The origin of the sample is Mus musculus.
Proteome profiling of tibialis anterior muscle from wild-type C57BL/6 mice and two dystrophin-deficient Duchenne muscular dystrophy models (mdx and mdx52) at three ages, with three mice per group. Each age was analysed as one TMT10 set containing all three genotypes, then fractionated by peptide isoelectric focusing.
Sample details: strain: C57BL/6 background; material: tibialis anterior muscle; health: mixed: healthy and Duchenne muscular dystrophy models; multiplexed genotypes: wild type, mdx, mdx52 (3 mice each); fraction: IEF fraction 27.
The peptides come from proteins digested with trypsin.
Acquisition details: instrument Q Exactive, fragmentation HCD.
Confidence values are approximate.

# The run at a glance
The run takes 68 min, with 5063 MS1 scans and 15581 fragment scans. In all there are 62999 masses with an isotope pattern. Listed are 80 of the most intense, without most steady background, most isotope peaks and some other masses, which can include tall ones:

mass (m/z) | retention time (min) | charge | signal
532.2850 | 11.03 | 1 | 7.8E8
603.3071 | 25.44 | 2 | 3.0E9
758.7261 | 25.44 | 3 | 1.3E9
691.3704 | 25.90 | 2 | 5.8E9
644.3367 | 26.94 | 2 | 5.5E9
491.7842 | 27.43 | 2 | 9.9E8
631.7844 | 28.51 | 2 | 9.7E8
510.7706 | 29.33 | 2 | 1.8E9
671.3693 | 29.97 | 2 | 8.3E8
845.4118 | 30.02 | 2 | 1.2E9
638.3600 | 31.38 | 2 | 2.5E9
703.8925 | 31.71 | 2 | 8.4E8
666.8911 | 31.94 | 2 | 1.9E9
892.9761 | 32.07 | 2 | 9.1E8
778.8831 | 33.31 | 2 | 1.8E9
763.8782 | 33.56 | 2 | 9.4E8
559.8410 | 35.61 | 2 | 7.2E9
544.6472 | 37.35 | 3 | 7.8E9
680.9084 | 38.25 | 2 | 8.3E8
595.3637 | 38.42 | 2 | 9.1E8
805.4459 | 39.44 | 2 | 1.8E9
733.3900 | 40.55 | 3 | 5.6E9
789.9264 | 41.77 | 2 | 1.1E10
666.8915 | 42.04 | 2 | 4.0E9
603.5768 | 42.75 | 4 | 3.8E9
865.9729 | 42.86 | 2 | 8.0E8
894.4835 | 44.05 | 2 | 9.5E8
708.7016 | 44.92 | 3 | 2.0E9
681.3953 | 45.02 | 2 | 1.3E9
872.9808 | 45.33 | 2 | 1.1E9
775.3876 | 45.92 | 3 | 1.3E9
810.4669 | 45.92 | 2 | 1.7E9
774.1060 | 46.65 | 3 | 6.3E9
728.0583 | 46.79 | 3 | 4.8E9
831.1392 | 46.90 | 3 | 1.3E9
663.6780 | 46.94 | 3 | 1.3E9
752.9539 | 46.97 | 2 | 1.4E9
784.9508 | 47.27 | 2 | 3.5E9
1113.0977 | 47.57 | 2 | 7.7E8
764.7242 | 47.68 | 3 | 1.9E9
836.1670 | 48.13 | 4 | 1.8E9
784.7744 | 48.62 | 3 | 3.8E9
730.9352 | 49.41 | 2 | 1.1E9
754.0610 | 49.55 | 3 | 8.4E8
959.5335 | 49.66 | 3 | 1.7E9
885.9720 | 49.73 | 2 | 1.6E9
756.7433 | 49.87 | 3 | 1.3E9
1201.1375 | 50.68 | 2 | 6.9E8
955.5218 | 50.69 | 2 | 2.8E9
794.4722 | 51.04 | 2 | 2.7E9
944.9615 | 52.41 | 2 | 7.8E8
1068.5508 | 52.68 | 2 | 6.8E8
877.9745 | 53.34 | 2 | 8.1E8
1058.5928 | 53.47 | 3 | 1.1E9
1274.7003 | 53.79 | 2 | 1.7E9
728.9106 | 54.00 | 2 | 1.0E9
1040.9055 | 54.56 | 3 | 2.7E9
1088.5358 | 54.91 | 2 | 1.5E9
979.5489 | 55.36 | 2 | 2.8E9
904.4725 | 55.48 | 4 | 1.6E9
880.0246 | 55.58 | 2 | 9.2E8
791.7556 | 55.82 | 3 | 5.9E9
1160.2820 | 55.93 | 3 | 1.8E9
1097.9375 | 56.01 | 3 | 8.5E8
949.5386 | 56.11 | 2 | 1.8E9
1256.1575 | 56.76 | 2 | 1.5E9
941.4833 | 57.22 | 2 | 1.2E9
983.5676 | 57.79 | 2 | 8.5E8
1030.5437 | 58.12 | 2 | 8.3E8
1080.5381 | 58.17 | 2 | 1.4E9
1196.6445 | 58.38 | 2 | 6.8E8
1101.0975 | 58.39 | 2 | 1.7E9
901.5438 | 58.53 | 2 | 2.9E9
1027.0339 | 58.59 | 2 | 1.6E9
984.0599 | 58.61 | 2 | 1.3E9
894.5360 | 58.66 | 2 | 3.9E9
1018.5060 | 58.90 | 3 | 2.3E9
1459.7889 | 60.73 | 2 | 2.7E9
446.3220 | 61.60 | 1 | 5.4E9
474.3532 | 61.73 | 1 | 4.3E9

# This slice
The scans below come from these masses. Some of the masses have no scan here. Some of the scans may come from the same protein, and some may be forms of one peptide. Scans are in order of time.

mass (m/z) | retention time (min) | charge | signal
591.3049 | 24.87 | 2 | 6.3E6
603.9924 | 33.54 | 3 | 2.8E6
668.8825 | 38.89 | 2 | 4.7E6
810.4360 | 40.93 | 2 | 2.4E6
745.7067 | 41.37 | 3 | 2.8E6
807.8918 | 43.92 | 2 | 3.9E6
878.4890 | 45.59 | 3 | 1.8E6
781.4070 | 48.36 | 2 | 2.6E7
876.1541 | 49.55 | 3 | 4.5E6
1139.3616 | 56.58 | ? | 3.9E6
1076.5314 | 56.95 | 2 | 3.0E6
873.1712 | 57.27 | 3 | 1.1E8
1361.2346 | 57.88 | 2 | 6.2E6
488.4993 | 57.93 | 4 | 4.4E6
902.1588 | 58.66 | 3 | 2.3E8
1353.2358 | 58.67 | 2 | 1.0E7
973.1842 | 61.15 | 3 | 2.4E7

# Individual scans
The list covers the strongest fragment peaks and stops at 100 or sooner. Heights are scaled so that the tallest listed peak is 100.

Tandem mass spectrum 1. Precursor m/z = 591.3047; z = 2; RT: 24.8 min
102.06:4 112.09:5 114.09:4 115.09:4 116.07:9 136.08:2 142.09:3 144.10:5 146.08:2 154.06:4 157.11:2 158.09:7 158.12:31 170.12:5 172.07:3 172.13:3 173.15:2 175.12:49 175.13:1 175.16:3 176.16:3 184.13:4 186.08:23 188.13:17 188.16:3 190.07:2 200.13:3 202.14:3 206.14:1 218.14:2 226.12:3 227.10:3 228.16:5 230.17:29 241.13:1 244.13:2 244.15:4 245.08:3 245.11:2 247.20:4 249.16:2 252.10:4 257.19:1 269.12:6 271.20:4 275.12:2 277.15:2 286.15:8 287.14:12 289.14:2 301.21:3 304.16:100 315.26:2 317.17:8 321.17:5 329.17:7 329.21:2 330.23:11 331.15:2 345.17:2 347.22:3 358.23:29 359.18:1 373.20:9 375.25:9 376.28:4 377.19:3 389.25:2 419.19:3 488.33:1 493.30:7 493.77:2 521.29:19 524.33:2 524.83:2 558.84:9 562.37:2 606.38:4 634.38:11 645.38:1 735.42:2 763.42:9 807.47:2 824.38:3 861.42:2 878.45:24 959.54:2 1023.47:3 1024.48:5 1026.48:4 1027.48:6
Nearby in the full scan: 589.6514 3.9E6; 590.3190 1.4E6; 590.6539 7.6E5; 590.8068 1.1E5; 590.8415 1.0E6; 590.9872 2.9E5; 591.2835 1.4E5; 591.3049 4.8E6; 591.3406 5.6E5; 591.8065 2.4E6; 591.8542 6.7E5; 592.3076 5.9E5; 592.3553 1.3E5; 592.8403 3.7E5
Call: [TMT6plex]-QYLEDER
Confidence in the match: confident
Fragment ions:
  304.16 y2
  175.12 y1
  358.23 b1
  230.17 tag ion
  878.45 b5
  521.29 b2
  287.14 y2-NH3
  330.23 a1
  634.38 b3
  763.42 b4
  286.15 y2-H2O
  158.09 y1-NH3
  493.30 a2
  112.09 immonium R-NH3
  102.06 immonium E
  606.38 a3
  824.38 y6
  419.19 y3
  245.08 int ED
  157.11 y1-H2O
  735.42 a4
  861.42 b5-NH3
  136.08 immonium Y
  249.16 int YL-CO
  277.15 int YL

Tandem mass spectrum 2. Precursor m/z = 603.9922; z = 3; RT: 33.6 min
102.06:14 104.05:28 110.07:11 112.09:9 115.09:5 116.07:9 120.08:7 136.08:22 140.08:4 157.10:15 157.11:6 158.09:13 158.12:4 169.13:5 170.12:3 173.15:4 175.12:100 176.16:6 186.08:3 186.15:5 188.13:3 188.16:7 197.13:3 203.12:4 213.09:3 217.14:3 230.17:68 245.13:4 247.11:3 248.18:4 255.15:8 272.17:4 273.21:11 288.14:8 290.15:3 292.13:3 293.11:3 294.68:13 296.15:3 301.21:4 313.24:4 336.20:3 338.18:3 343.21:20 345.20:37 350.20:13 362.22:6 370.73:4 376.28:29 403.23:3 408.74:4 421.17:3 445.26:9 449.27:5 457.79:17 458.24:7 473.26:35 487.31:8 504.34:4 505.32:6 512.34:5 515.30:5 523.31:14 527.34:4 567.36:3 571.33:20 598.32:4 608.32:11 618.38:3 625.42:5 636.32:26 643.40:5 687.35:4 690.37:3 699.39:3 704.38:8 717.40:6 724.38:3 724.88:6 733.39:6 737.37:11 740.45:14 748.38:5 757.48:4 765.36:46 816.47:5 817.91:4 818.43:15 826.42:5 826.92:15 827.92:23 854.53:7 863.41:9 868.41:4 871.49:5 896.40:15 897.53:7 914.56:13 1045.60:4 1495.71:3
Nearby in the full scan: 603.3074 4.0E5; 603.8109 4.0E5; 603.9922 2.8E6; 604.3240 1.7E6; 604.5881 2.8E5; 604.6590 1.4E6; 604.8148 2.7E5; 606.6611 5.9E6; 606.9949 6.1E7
Call: [TMT6plex]-DQYEMPGK[TMT6plex]LDR
Confidence in the match: confident
Fragment ions:
  175.12 y1
  230.17 tag ion
  765.36 b4
  345.20 b1
  473.26 b2
  104.05 immonium M
  636.32 b3
  136.08 immonium Y
  457.79 y6^2
  896.40 b5
  818.43 b10^2
  523.31 y7^2
  740.45 int PGK[TMT6plex]LD
  102.06 immonium E
  914.56 y6
  158.09 y1-NH3
  737.37 a4
  608.32 a3
  112.09 immonium R-NH3
  445.26 a2
  704.38 b8^2
  897.53 y6-NH3
  733.39 y10^2
  157.11 y1-H2O
  724.88 y10-NH3^2
  512.34 int PGK[TMT6plex]
  643.40 int GK[TMT6plex]LD
  449.27 y6-NH3^2
  625.42 int PGK[TMT6plex]L
  598.32 precursor-NH3^3
  868.41 a5
  1045.60 y7
  724.38 y10-H2O^2
  403.23 y3
  292.13 int QY
  290.15 y2
  421.17 int QYE
  293.11 int YE

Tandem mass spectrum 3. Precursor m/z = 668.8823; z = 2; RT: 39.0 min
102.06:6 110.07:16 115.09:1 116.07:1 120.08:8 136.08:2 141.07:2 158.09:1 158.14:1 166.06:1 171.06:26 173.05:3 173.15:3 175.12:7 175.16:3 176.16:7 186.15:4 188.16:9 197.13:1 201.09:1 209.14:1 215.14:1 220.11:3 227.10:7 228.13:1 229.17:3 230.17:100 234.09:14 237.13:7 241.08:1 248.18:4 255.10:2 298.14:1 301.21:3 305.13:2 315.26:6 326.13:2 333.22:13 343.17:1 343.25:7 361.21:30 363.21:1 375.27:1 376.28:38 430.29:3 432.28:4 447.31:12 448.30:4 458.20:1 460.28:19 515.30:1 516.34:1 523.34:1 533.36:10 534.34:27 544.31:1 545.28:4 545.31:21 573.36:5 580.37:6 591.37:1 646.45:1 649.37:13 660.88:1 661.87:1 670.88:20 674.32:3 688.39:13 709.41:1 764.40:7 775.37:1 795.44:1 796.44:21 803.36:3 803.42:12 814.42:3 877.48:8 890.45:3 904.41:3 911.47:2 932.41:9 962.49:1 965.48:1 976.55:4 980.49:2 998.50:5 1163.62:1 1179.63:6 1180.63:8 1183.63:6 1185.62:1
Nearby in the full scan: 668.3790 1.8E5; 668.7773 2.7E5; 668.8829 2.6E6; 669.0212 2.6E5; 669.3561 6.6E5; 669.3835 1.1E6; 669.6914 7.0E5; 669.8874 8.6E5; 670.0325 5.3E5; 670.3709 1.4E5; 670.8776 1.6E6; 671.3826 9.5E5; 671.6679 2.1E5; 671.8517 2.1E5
Call: [TMT6plex]-MVLDDSAK[TMT6plex]
Confidence in the match: confident
Fragment ions:
  230.17 tag ion
  376.28 y1
  361.21 b1
  534.34 y3
  460.28 b2
  688.39 b4
  333.22 a1
  649.37 y4
  803.42 b5
  447.31 y2
  877.48 y6
  764.40 y5
  573.36 b3
  432.28 a2
  976.55 y7
  430.29 y2-NH3
  890.45 b6
  516.34 y3-H2O

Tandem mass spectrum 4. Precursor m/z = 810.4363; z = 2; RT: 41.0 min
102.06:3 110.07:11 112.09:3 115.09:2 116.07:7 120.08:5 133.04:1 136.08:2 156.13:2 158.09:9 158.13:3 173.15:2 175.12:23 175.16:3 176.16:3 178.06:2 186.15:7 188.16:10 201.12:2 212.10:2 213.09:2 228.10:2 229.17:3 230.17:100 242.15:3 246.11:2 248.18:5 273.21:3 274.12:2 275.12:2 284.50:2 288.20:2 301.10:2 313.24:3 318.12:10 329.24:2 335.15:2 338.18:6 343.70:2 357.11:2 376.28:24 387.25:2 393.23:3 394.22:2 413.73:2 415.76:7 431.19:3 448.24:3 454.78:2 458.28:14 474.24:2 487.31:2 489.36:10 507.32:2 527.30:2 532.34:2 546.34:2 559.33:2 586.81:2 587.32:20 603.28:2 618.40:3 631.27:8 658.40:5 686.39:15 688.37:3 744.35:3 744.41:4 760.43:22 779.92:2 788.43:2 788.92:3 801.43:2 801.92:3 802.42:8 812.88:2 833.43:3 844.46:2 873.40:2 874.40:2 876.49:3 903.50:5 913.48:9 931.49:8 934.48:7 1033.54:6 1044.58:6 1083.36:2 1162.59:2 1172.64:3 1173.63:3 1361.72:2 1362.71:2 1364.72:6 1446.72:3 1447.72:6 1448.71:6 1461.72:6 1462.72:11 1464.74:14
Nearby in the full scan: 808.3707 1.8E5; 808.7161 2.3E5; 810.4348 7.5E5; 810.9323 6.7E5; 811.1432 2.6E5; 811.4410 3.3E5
Call: [TMT6plex]-K[Succinyl]EVTGSIQLC[Carbamidomethyl]R
Confidence in the match: fairly confident
Fragment ions:
  230.17 tag ion
  175.12 y1
  587.32 b2
  686.39 b3
  458.28 b1
  318.12 y2-NH3
  158.09 y1-NH3
  913.48 b6-H2O
  931.49 b6
  934.48 y8
  1044.58 b7
  1033.54 y9
  903.50 a6
  658.40 a3
  1173.63 b8 13C
  801.92 precursor-NH3^2
  448.24 y3
  1172.64 b8
  112.09 immonium R-NH3
  833.43 y7
  102.06 immonium E
  559.33 a2
  1162.59 y10
  246.11 int TGS
  801.43 precursor-H2O^2
  335.15 y2
  228.10 int TGS-H2O
  413.73 b5-H2O^2
  844.46 b5
  133.04 immonium C(cam)

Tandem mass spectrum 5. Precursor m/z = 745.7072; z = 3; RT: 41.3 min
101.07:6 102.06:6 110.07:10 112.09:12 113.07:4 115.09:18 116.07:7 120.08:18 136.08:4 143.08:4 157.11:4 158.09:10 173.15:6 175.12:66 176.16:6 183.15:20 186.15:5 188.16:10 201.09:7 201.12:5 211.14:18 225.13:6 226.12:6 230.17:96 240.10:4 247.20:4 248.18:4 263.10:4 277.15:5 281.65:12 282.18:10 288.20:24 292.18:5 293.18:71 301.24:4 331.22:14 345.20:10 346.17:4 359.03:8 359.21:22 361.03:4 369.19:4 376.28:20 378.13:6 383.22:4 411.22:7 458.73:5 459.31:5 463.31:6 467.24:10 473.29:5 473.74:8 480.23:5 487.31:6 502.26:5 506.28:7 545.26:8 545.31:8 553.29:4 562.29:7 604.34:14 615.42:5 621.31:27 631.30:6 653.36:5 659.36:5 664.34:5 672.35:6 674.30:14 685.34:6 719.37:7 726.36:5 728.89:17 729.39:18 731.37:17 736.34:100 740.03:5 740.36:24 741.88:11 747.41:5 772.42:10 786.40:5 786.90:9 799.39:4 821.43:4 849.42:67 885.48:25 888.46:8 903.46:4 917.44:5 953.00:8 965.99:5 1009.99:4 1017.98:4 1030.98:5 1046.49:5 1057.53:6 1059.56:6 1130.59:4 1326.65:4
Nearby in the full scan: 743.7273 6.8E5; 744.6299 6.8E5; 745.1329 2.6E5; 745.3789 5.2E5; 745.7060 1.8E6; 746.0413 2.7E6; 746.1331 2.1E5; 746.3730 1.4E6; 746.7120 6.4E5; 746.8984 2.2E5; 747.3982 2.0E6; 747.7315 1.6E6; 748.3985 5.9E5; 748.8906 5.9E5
Call: [TMT6plex]-EFDDLPLAEQ[Deamidated]REAC[Carbamidomethyl]RR
Confidence in the match: fairly confident
Runners-up: [TMT6plex]-EFDDLPLAEQREAC[Carbamidomethyl]RR as its M+1 isotope, doubtful
Either deamidation, or the instrument picked a heavier isotope.
Fragment ions, assuming the first:
  736.34 b4
  230.17 tag ion
  849.42 b5
  175.12 y1
  621.31 b3
  359.21 b1
  120.08 immonium F
  331.22 y2
  674.30 y5-NH3
  281.65 y4^2
  112.09 immonium R-NH3
  741.88 y12-NH3^2
  158.09 y1-NH3
  282.18 int PLA
  545.26 y4-NH3
  411.22 int PLAE
  506.28 b2
  562.29 y4
  102.06 immonium E
  685.34 y11-NH3^2
  378.13 int FDD
  1059.56 b7
  740.03 precursor-NH3^3
  480.23 y7-NH3^2
  157.11 y1-H2O
  799.39 y13-NH3^2
  346.17 y5^2
  821.43 a5
  1130.59 b8

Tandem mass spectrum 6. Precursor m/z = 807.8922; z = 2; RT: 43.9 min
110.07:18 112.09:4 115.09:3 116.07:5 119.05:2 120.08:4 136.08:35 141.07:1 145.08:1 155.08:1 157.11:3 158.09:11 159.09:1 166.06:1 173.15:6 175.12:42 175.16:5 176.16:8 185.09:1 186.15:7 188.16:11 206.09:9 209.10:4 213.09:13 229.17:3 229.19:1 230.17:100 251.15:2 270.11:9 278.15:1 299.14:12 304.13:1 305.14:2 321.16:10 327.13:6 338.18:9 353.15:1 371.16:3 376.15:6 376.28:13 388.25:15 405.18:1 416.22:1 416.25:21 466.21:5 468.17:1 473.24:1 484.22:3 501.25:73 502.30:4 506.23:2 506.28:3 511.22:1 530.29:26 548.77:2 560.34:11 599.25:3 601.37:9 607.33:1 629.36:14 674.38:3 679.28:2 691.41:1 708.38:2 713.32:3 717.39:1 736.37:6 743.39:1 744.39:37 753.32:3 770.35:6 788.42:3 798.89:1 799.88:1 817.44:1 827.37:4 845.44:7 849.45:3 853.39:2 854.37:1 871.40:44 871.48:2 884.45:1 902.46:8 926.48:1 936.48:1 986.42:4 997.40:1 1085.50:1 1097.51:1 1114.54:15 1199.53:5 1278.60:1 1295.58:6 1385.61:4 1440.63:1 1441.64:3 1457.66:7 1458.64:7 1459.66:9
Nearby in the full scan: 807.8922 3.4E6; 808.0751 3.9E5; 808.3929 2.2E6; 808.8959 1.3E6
Call: [TMT6plex]-WNVDTGPDYYR
Confidence in the match: confident
Fragment ions:
  230.17 tag ion
  501.25 y3
  871.40 y7
  175.12 y1
  744.39 b4
  136.08 immonium Y
  530.29 b2
  416.25 b1
  388.25 a1
  1114.54 b8
  629.36 b3
  213.09 int PD
  299.14 int YY-CO
  158.09 y1-NH3
  321.16 y2-NH3
  601.37 a3
  270.11 int GPD
  338.18 y2
  902.46 b6
  845.44 b5
  770.35 y6
  376.15 int PDY
  327.13 int YY
  1199.53 y10
  502.30 a2
  112.09 immonium R-NH3
  986.42 y8
  484.22 y3-NH3
  713.32 y5
  599.25 y4-NH3
  753.32 y6-NH3
  371.16 int DTGP
  157.11 y1-H2O
  853.39 y7-H2O
  1085.50 y9
  854.37 y7-NH3
  798.89 precursor-H2O^2
  155.08 int GP
  185.09 int PD-CO
  884.45 b6-H2O
  1097.51 b8-NH3
  817.44 a5
  159.09 immonium W

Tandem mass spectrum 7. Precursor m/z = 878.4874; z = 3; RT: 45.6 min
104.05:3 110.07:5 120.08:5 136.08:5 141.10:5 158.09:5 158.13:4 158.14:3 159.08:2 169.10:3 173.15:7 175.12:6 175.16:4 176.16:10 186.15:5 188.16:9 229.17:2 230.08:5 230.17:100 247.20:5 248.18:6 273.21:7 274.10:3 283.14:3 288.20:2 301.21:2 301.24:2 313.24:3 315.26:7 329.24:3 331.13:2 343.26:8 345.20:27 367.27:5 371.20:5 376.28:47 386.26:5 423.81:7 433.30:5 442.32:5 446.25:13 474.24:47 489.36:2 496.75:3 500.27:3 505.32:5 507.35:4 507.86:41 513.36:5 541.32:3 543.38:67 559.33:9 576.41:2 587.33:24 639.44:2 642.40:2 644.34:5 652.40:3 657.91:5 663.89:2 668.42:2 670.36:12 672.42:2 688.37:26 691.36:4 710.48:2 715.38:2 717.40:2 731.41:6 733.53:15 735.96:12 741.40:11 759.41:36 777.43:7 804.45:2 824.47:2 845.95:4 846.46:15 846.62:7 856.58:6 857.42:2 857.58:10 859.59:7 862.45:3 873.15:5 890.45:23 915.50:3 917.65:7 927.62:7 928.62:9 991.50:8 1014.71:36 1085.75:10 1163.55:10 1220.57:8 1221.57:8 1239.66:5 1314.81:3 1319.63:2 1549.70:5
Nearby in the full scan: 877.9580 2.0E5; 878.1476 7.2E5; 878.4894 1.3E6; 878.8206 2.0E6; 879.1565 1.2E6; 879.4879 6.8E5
Call: [TMT6plex]-DEITAMTGDGVNDAPALK[TMT6plex]K[TMT6plex]
Confidence in the match: confident
Fragment ions:
  230.17 tag ion
  543.38 y6^2
  474.24 b2
  376.28 y1
  507.86 y5^2
  759.41 b5
  1014.71 y5
  345.20 b1
  688.37 b4
  587.33 b3
  890.45 b6
  733.53 y2
  446.25 a2
  735.96 y10^2
  670.36 b4-H2O
  741.40 b5-H2O
  1163.55 b9
  1085.75 y6
  559.33 a3
  1221.57 b10 13C
  991.50 b7
  1220.57 b10
  917.65 y4
  846.62 y3
  423.81 y3^2
  731.41 a5
  230.08 int ND
  367.27 y2^2
  141.10 int AP-CO
  657.91 y8^2
  274.10 int TGD
  1314.81 y8
  862.45 a6
  169.10 int AP
  104.05 immonium M
  331.13 int TGDG
  639.44 int PALK[TMT6plex]
  1319.63 b11
  159.08 int TG

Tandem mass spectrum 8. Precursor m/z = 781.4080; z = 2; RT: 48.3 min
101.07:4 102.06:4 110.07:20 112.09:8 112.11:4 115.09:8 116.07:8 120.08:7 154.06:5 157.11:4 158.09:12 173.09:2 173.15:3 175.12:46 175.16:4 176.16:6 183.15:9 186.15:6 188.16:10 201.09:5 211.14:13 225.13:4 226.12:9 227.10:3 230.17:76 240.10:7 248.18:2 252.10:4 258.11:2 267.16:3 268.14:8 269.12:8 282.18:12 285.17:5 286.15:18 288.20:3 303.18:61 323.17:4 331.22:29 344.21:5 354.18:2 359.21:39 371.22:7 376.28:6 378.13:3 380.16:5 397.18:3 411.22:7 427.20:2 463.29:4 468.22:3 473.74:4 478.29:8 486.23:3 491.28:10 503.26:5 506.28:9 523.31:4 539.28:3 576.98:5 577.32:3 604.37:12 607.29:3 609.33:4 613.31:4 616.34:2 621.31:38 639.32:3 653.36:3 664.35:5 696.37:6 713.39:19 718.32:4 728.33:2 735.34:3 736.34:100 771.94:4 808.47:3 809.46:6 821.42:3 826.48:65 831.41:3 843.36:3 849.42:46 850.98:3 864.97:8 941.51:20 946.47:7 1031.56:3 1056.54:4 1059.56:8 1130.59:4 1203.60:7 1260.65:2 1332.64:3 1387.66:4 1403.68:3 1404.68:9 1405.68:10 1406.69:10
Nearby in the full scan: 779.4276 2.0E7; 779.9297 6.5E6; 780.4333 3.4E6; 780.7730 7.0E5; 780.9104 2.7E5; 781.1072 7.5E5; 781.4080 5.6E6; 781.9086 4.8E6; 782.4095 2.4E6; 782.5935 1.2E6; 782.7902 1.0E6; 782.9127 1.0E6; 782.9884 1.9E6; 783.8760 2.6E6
Relative to scan 5, this peptide measures about 673.30 Da lighter. Recurring here: scan 5's b1, b2, b3, b4, b5, b7, b8 and y1.
Call: [TMT6plex]-EFDDLPLAEQR
Confidence in the match: confident
Fragment ions:
  736.34 b4
  230.17 tag ion
  826.48 y7
  303.18 y2
  849.42 b5
  175.12 y1
  359.21 b1
  621.31 b3
  331.22 a1
  941.51 y8
  713.39 y6
  286.15 y2-NH3
  211.14 int LP
  158.09 y1-NH3
  282.18 int PLA
  183.15 int LP-CO
  506.28 b2
  1059.56 b7
  112.09 immonium R-NH3
  478.29 a2
  411.22 int PLAE
  120.08 immonium F
  1203.60 y10
  240.10 int EQ-H2O
  946.47 b6
  696.37 y6-NH3
  809.46 y7-NH3
  285.17 y2-H2O
  503.26 y4
  201.09 int AE
  101.07 immonium Q
  718.32 b4-H2O
  1130.59 b8
  157.11 y1-H2O
  102.06 immonium E
  1056.54 y9
  821.42 a5
  808.47 y7-H2O
  539.28 int PLAEQ
  378.13 int FDD
  831.41 b5-H2O
  486.23 y4-NH3
  1031.56 a7
  616.34 y5
  258.11 int EQ
  173.09 int AE-CO

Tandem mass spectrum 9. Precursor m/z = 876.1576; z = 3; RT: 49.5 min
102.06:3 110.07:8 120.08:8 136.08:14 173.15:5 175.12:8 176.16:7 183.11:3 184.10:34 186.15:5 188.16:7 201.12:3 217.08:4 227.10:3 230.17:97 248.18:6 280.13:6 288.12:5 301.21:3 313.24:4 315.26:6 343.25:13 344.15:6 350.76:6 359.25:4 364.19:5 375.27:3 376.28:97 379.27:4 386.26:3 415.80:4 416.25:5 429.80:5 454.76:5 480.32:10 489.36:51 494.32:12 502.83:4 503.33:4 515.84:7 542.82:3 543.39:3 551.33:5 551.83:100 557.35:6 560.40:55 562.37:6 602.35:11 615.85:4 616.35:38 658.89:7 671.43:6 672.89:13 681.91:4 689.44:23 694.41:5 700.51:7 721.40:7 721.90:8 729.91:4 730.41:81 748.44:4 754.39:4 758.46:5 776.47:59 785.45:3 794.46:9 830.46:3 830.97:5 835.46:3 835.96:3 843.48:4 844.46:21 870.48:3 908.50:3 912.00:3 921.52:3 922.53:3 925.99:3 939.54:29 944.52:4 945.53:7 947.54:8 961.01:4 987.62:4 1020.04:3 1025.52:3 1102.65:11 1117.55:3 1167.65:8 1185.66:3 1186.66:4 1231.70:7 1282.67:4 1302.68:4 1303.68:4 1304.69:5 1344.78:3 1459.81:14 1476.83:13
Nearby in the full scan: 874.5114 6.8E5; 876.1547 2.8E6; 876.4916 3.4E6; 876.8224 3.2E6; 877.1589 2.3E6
Call: [TMT6plex]-LK[TMT6plex]GTEDELDK[Succinyl]YSEALK[TMT6plex]
Confidence in the match: fairly confident
Fragment ions:
  551.83 b6^2
  230.17 tag ion
  376.28 y1
  730.41 b9^2
  776.47 y5
  560.40 y3
  489.36 y2
  616.35 b7^2
  939.54 y6
  689.44 y4
  844.46 b10^2
  1459.81 b9
  136.08 immonium Y
  343.25 b1
  672.89 b8^2
  494.32 b5^2
  1102.65 b6
  721.90 b9-H2O^2 13C
  1167.65 y7
  700.51 b2
  721.40 b9-H2O^2
  1231.70 b7
  315.26 a1
  344.15 int DK[Succinyl]
  671.43 y4-H2O
  350.76 b2^2
  429.80 b4^2
  288.12 int GTE
  758.46 y5-H2O
  961.01 b12-NH3^2
  1282.67 y8
  987.62 b5
  754.39 y10-NH3^2
  359.25 y1-NH3
  379.27 b3^2
  217.08 int SE
  1344.78 b8
  835.96 b10-H2O^2 13C
  102.06 immonium E
  921.52 y6-H2O
  835.46 b10-H2O^2
  925.99 b11^2
  1025.52 b13-NH3^2
  870.48 precursor-NH3^3
  542.82 b6-H2O^2

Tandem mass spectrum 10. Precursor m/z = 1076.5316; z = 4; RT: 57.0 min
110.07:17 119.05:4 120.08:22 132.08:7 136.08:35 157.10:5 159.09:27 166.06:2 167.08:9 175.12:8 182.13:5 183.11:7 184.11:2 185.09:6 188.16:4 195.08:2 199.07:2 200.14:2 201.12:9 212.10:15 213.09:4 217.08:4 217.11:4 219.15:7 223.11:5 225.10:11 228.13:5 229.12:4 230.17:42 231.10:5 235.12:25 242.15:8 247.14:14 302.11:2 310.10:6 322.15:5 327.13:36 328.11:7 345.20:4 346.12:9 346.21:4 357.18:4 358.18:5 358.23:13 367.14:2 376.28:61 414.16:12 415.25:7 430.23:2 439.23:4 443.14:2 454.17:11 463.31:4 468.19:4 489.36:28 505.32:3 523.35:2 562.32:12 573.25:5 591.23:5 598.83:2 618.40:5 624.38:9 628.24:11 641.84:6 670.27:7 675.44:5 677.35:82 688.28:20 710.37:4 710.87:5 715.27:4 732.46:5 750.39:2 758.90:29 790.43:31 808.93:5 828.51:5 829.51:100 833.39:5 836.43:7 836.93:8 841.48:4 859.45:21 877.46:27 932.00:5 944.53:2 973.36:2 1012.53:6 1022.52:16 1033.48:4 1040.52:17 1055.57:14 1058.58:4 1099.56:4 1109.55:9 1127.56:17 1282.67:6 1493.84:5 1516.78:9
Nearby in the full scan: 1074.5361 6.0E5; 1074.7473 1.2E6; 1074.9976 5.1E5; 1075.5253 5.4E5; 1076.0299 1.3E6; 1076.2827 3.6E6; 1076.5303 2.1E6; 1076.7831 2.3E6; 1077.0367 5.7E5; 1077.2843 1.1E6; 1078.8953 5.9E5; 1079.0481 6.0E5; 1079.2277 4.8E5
Call: [TMT6plex]-QGFDISYSPNDWDTEDLQVFVVPHSHNDPGWIK[TMT6plex] as its M+2 isotope
Confidence in the match: fairly confident
Runners-up: [TMT6plex]-QGFDISYSPN[Deamidated]DWDTEDLQVFVVPHSHNDPGWIK[TMT6plex] as its M+1 isotope, doubtful
Either deamidation, or the instrument picked a heavier isotope.
Fragment ions, assuming the first:
  829.51 y5
  677.35 b4
  376.28 y1
  230.17 tag ion
  327.13 int PND
  136.08 immonium Y
  790.43 b5
  758.90 y11^2
  489.36 y2
  877.46 b6
  159.09 immonium W
  235.12 int PH
  120.08 immonium F
  859.45 b6-H2O
  688.28 int PHSHND
  1040.52 b7
  1127.56 b8
  110.07 immonium H
  1022.52 b7-H2O
  212.10 int PN
  247.14 int VF
  358.23 b1
  414.16 int SPND
  562.32 b3
  454.17 int SHND
  628.24 int PNDWD
  225.10 int HS
  167.08 int SP-H2O
  201.12 int IS
  1516.78 y11
  1109.55 b8-H2O
  346.12 int DTE
  242.15 int LQ
  328.11 int DTE-H2O
  415.25 b2
  219.15 int VF-CO
  183.11 int IS-H2O
  1012.53 a7
  641.84 y9^2
  185.09 int SP
  1282.67 y9
  732.46 y4
  322.15 int PHS
  675.44 y3
  228.13 int QV
  231.10 int TE
  157.10 int SP-CO
  573.25 int PHSHN
  710.87 y10^2 13C
  1058.58 y7
  1099.56 a8
  357.18 int DLQ
  346.21 int VFV
  710.37 y10^2
  229.12 int DI
  217.08 int DT
  213.09 int DP
  750.39 y11-NH3^2
  200.14 int QV-CO
  367.14 int HND
  199.07 int DT-H2O
  184.11 int PN-CO
  302.11 int DW
  944.53 y6

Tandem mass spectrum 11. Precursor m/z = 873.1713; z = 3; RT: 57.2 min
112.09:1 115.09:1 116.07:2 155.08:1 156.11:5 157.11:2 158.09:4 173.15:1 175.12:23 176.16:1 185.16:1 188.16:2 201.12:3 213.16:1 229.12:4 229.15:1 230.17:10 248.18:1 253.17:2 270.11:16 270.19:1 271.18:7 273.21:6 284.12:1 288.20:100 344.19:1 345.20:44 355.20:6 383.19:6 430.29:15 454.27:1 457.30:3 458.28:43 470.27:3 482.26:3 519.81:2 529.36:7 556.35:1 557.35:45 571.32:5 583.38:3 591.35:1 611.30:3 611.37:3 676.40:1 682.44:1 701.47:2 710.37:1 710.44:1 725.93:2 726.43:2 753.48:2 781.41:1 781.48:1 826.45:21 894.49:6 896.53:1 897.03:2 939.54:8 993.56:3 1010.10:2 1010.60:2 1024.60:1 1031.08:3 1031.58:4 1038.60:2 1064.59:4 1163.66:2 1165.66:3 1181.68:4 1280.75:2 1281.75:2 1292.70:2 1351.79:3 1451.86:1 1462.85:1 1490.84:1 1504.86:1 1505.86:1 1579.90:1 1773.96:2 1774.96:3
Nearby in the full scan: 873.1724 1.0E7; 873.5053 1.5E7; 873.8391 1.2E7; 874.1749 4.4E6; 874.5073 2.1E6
Call: [TMT6plex]-DIVPGDIVEVAVGD[Dehydrated]K[TMT6plex]VPADIR
Confidence in the match: leaning
Runners-up: [TMT6plex]-DIVPGDIVEVAVGD[Dehydrated]K[TMT6plex]VPADLR, doubtful
Mass alone cannot separate the I and L versions.
Fragment ions, assuming the first:
  288.20 y2
  557.35 b3
  345.20 b1
  458.28 b2
  175.12 y1
  826.45 b6
  270.11 int PGD
  430.29 a2
  230.17 tag ion
  939.54 b7
  529.36 a3
  271.18 y2-NH3
  383.19 int PGDI
  571.32 y5
  1031.58 y18^2 13C
  229.12 int DI
  158.09 y1-NH3
  1181.68 y9
  611.30 int PGDIVE
  201.12 int DI-CO
  1351.79 y11
  1031.08 y18^2
  611.37 int VGD[Dehydrated]K[TMT6plex]
  482.26 int PGDIV
  1165.66 b19^2
  1281.75 y10 13C
  897.03 y15^2 13C
  1280.75 y10
  1038.60 b8
  157.11 y1-H2O
  726.43 y12^2 13C
  725.93 y12^2
  270.19 y2-H2O
  896.53 y15^2
  112.09 immonium R-NH3
  284.12 int PAD
  213.16 int IV
  185.16 int IV-CO
  155.08 int PG
  591.35 y9^2
  676.40 y11^2
  1579.90 y13

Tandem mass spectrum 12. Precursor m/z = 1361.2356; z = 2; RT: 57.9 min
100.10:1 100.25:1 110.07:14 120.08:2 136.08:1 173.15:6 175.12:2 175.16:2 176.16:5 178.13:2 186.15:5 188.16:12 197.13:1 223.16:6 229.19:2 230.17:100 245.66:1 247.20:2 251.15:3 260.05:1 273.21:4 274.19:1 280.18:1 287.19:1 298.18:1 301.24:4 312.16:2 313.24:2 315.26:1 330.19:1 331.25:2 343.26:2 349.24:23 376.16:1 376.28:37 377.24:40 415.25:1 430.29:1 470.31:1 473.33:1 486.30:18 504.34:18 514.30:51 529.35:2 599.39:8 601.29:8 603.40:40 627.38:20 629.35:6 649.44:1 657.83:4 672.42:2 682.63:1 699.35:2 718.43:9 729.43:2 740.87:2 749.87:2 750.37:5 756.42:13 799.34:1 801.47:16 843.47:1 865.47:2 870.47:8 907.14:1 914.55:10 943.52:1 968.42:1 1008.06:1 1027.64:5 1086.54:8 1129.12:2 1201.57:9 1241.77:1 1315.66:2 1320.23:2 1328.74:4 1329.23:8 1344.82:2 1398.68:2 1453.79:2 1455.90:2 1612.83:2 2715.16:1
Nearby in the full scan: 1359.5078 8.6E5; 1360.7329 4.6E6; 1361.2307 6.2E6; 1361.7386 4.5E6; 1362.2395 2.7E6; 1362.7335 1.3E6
Call: [TMT6plex]-FHIENTDDLTTLIIM[Oxidation]DVQK[TMT6plex] as its M+1 isotope
Confidence in the match: confident
Fragment ions:
  230.17 tag ion
  514.30 b2
  377.24 b1
  603.40 y3
  376.28 y1
  349.24 a1
  627.38 b3
  504.34 y2
  486.30 a2
  801.47 y5-CH4SO
  110.07 immonium H
  756.42 b4
  914.55 y6-CH4SO
  1201.57 b8
  718.43 y4
  599.39 a3
  1329.23 precursor-CH4SO^2 13C
  870.47 b5
  1086.54 b7
  223.16 int HI-CO
  750.37 b11-NH3^2
  1027.64 y7-CH4SO
  1328.74 precursor-CH4SO^2
  657.83 b9^2
  251.15 int HI
  120.08 immonium F
  1455.90 y11-CH4SO
  865.47 y5
  699.35 b10-H2O^2
  749.87 b11-H2O^2
  1398.68 b10-NH3
  1241.77 y9-CH4SO
  376.16 int IM[Oxidation]D

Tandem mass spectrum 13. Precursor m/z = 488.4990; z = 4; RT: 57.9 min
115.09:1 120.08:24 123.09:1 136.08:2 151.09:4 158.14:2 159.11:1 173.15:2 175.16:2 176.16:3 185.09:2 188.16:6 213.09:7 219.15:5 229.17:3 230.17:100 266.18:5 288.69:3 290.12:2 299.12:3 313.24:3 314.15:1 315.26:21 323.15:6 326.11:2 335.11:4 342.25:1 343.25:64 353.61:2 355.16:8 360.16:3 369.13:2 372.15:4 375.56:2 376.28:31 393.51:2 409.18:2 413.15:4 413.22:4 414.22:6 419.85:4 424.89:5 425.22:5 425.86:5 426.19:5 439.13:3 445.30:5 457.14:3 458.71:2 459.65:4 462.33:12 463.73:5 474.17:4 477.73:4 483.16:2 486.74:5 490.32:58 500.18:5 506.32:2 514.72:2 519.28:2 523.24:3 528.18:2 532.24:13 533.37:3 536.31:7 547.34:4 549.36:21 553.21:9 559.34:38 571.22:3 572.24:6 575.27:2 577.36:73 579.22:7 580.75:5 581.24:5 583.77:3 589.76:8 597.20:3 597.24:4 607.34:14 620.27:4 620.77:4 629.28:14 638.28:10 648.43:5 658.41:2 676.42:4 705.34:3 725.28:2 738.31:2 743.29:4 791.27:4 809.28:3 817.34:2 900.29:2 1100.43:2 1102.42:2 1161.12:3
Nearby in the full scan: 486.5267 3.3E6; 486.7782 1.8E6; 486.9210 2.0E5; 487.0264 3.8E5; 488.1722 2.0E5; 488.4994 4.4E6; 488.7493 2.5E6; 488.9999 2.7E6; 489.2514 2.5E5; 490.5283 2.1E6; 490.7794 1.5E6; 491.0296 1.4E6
Call: [TMT6plex]-LFSVPDFVGDAC[Carbamidomethyl]K[TMT6plex] + a calcium ion in place of two protons (+37.947 Da) (site open)
Confidence in the match: fairly confident
Fragment ions:
  230.17 tag ion
  577.36 b3
  343.25 b1
  490.32 b2
  559.34 b3-H2O
  376.28 y1
  120.08 immonium F
  315.26 a1
  549.36 a3
  607.34 y3
  629.28 y9-H2O^2
  532.24 y7^2
  462.33 a2
  638.28 y9^2
  589.76 y8^2
  213.09 int PD
  536.31 y2
  648.43 a4
  581.24 y8-NH3^2
  580.75 y8-H2O^2
  372.15 y4-NH3^2
  676.42 b4
  743.29 y4-NH3
  457.14 int FVGD[Cation:Ca]
  360.16 int PDF
  523.24 y7-H2O^2
  817.34 y5
  519.28 y2-NH3
  409.18 y5^2
  458.71 y6^2
  658.41 b4-H2O
  185.09 int PD-CO

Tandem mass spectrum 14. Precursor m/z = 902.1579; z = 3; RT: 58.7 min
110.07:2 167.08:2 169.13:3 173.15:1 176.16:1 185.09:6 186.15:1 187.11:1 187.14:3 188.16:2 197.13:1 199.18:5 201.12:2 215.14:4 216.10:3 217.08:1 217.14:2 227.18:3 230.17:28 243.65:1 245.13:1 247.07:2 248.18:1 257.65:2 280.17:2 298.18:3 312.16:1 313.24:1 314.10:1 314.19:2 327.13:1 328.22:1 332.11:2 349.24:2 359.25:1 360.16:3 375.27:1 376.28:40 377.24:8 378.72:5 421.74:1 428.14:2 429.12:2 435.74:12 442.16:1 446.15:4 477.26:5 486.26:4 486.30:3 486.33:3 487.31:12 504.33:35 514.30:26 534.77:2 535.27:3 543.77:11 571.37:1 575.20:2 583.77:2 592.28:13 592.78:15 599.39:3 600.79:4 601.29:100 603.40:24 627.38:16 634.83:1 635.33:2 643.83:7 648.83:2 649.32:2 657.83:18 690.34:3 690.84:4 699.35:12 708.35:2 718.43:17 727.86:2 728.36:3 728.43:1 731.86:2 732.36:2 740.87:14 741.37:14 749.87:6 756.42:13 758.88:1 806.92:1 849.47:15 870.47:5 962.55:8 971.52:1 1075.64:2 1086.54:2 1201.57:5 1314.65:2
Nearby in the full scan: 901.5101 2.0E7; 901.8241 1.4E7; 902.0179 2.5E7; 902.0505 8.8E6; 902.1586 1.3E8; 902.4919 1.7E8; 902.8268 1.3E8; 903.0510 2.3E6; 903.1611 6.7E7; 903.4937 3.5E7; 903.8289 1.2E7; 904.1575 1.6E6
Call: [TMT6plex]-FHIENTDDLTTLIIMDVQK[TMT6plex]
Confidence in the match: confident
Fragment ions:
  601.29 b8^2
  376.28 y1
  504.33 y2
  230.17 tag ion
  514.30 b2
  603.40 y3
  657.83 b9^2
  718.43 y4
  627.38 b3
  592.78 b8-NH3^2
  849.47 y5
  756.42 b4
  592.28 b8-H2O^2
  435.74 b5^2
  699.35 b10-H2O^2
  487.31 y2-NH3
  543.77 b7^2
  962.55 y6
  377.24 b1
  749.87 b11-H2O^2
  378.72 b4^2
  477.26 b6-H2O^2
  870.47 b5
  1201.57 b8
  199.18 int LI-CO
  486.26 b6^2
  446.15 int NTDD
  215.14 int LT
  486.33 y2-H2O
  227.18 int LI
  599.39 a3
  187.14 int LT-CO
  216.10 int NT
  486.30 a2
  360.16 int IMD
  534.77 b7-H2O^2
  349.24 a1
  247.07 int MD
  649.32 b9-NH3^2
  332.11 int TDD
  1075.64 y7
  314.19 b3^2
  648.83 b9-H2O^2
  1086.54 b7
  1314.65 b9
  217.14 int IM-CO
  257.65 b2^2
  708.35 b10^2
  110.07 immonium H
  314.10 int TDD-H2O
  971.52 b6
  359.25 y1-NH3
  328.22 int TLI
  728.43 a4
  197.13 int LT-H2O
  217.08 int TD
  758.88 b11^2
  245.13 int IM

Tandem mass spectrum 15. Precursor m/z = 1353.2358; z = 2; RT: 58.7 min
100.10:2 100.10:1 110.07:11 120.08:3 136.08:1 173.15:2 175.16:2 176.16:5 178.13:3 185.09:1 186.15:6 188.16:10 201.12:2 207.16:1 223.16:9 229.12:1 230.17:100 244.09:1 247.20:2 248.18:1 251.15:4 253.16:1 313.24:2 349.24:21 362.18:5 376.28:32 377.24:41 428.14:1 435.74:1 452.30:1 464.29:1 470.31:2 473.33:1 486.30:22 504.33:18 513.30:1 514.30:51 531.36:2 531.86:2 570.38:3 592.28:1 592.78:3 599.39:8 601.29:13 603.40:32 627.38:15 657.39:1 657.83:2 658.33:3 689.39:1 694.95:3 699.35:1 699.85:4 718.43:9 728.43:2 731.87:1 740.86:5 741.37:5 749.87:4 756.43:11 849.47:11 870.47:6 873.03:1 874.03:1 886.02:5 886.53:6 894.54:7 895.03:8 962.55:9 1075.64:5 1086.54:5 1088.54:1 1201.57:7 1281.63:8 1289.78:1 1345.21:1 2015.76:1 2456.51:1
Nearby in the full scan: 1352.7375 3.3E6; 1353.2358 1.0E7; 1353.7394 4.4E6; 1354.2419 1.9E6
Call: [TMT6plex]-FHIENTDDLTTLIIMDVQK[TMT6plex] as its M+1 isotope
Confidence in the match: confident
Fragment ions:
  230.17 tag ion
  514.30 b2
  377.24 b1
  603.40 y3
  376.28 y1
  486.30 a2
  349.24 a1
  504.33 y2
  627.38 b3
  756.43 b4
  849.47 y5
  110.07 immonium H
  223.16 int HI-CO
  962.55 y6
  718.43 y4
  599.39 a3
  1201.57 b8
  870.47 b5
  1075.64 y7
  1086.54 b7
  251.15 int HI
  699.85 b10-H2O^2 13C
  749.87 b11-H2O^2
  120.08 immonium F
  658.33 b9^2 13C
  728.43 a4
  657.83 b9^2
  201.12 int DL-CO
  244.09 int EN
  1289.78 y9
  699.35 b10-H2O^2
  229.12 int DL

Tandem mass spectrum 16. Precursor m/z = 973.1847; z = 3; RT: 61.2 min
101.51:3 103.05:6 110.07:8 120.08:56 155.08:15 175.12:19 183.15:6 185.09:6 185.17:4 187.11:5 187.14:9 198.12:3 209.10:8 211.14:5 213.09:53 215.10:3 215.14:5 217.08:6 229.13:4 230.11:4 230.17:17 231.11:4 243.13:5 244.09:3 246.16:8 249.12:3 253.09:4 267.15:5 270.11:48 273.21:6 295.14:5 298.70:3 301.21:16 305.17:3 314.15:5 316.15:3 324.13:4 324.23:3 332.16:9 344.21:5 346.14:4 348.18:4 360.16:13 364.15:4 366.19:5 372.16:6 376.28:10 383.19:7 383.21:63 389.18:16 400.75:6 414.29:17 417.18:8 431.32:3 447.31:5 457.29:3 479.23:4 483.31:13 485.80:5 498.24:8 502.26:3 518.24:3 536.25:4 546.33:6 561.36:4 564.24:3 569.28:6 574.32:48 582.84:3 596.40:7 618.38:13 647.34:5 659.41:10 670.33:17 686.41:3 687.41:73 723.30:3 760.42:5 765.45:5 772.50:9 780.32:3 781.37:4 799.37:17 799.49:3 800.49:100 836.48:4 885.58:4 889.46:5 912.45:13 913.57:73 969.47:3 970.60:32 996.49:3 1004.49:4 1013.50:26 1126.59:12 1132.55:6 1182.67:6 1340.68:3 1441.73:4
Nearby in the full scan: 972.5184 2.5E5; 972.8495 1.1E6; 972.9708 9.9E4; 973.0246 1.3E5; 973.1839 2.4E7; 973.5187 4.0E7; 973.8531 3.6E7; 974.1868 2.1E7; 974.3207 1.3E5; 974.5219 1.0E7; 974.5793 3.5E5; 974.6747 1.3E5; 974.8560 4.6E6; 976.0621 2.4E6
Call: [TMT6plex]-ALC[Carbamidomethyl]LLLGPDFFTDVITIETADHAR
Confidence in the match: confident
Fragment ions:
  800.49 b5
  913.57 b6
  687.41 b4
  383.21 y3
  120.08 immonium F
  213.09 int PD
  574.32 b3
  270.11 int GPD
  970.60 b7
  1013.50 y9
  175.12 y1
  670.33 y6
  230.17 tag ion
  414.29 b2
  799.37 y7
  301.21 b1
  155.08 int GP
  360.16 int PDF
  912.45 y8
  1126.59 y10
  659.41 a4
  772.50 a5
  187.14 int IT-CO
  209.10 int HA
  417.18 int GPDF
  110.07 immonium H
  246.16 y2
  498.24 y4
  383.19 int LGPD
  217.08 int TD
  185.09 int PD-CO
  1182.67 b9
  546.33 a3
  569.28 y5
  273.21 a1
  243.13 int IE
  215.14 int IT
  366.19 y3-NH3
  267.15 int FF-CO
  295.14 int FF
  187.11 int DV-CO
  364.15 int FTD
  1441.73 y13
  231.11 int FT-H2O
  324.13 int ADH
  253.09 int DH
  885.58 a6
  346.14 int FTD-H2O
  316.15 int TDV
  1340.68 y12
  215.10 int DV
  723.30 int PDFFTD
  249.12 int FT

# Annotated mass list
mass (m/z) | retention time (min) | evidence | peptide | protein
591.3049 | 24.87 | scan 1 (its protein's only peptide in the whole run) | [TMT6plex]-QYLEDER | Cuedc1 (rests on one peptide)
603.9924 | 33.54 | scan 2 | [TMT6plex]-DQYEMPGK[TMT6plex]LDR | Ttn
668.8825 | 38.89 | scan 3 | [TMT6plex]-MVLDDSAK[TMT6plex] | Atp2a1
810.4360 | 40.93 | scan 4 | [TMT6plex]-K[Succinyl]EVTGSIQLC[Carbamidomethyl]R | Atp2a1
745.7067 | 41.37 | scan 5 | [TMT6plex]-EFDDLPLAEQ[Deamidated]REAC[Carbamidomethyl]RR | Atp2a1
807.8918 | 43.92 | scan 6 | [TMT6plex]-WNVDTGPDYYR | Dusp29
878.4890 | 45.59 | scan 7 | [TMT6plex]-DEITAMTGDGVNDAPALK[TMT6plex]K[TMT6plex] | Atp2a1 (or a close relative)
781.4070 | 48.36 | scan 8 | [TMT6plex]-EFDDLPLAEQR | Atp2a1
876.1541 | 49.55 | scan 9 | [TMT6plex]-LK[TMT6plex]GTEDELDK[Succinyl]YSEALK[TMT6plex] | Tpm1 (or a close relative)
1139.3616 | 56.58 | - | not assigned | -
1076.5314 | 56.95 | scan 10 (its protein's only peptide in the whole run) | [TMT6plex]-QGFDISYSPNDWDTEDLQVFVVPHSHNDPGWIK[TMT6plex] as its M+2 isotope | Man2a2 (rests on one peptide)
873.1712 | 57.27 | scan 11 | [TMT6plex]-DIVPGDIVEVAVGD[Dehydrated]K[TMT6plex]VPADIR (I or L uncertain) | Atp2a1 (or a close relative)
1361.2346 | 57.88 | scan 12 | [TMT6plex]-FHIENTDDLTTLIIM[Oxidation]DVQK[TMT6plex] as its M+1 isotope | Ttn
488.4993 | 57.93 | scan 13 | [TMT6plex]-LFSVPDFVGDAC[Carbamidomethyl]K[TMT6plex] with a calcium ion in place of two protons (+37.947 Da); the site is not settled | Mvp
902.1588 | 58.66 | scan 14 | [TMT6plex]-FHIENTDDLTTLIIMDVQK[TMT6plex] | Ttn
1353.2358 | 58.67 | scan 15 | [TMT6plex]-FHIENTDDLTTLIIMDVQK[TMT6plex] as its M+1 isotope | Ttn
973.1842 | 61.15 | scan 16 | [TMT6plex]-ALC[Carbamidomethyl]LLLGPDFFTDVITIETADHAR | Mvp

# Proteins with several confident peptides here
- Scans 2, 12, 14 and 15: 2 peptides of Titin (Ttn, A2ASS6). These scans cover residues 33796-33806 and 35167-35185 of its 35213 residues.
- Scans 3, 4, 5, 7, 8 and 11: 6 peptides of Sarcoplasmic/endoplasmic reticulum calcium ATPase 1 (Atp2a1, Q8R429). These scans cover residues 144-164, 576-583, 605-615, 657-672 and 695-713 of its 994 residues. 2 of the peptides could also come from a close relative.
- Scans 13 and 16: 2 peptides of Major vault protein (Mvp, Q9EQK5). These scans cover residues 513-536 and 561-573 of its 861 residues.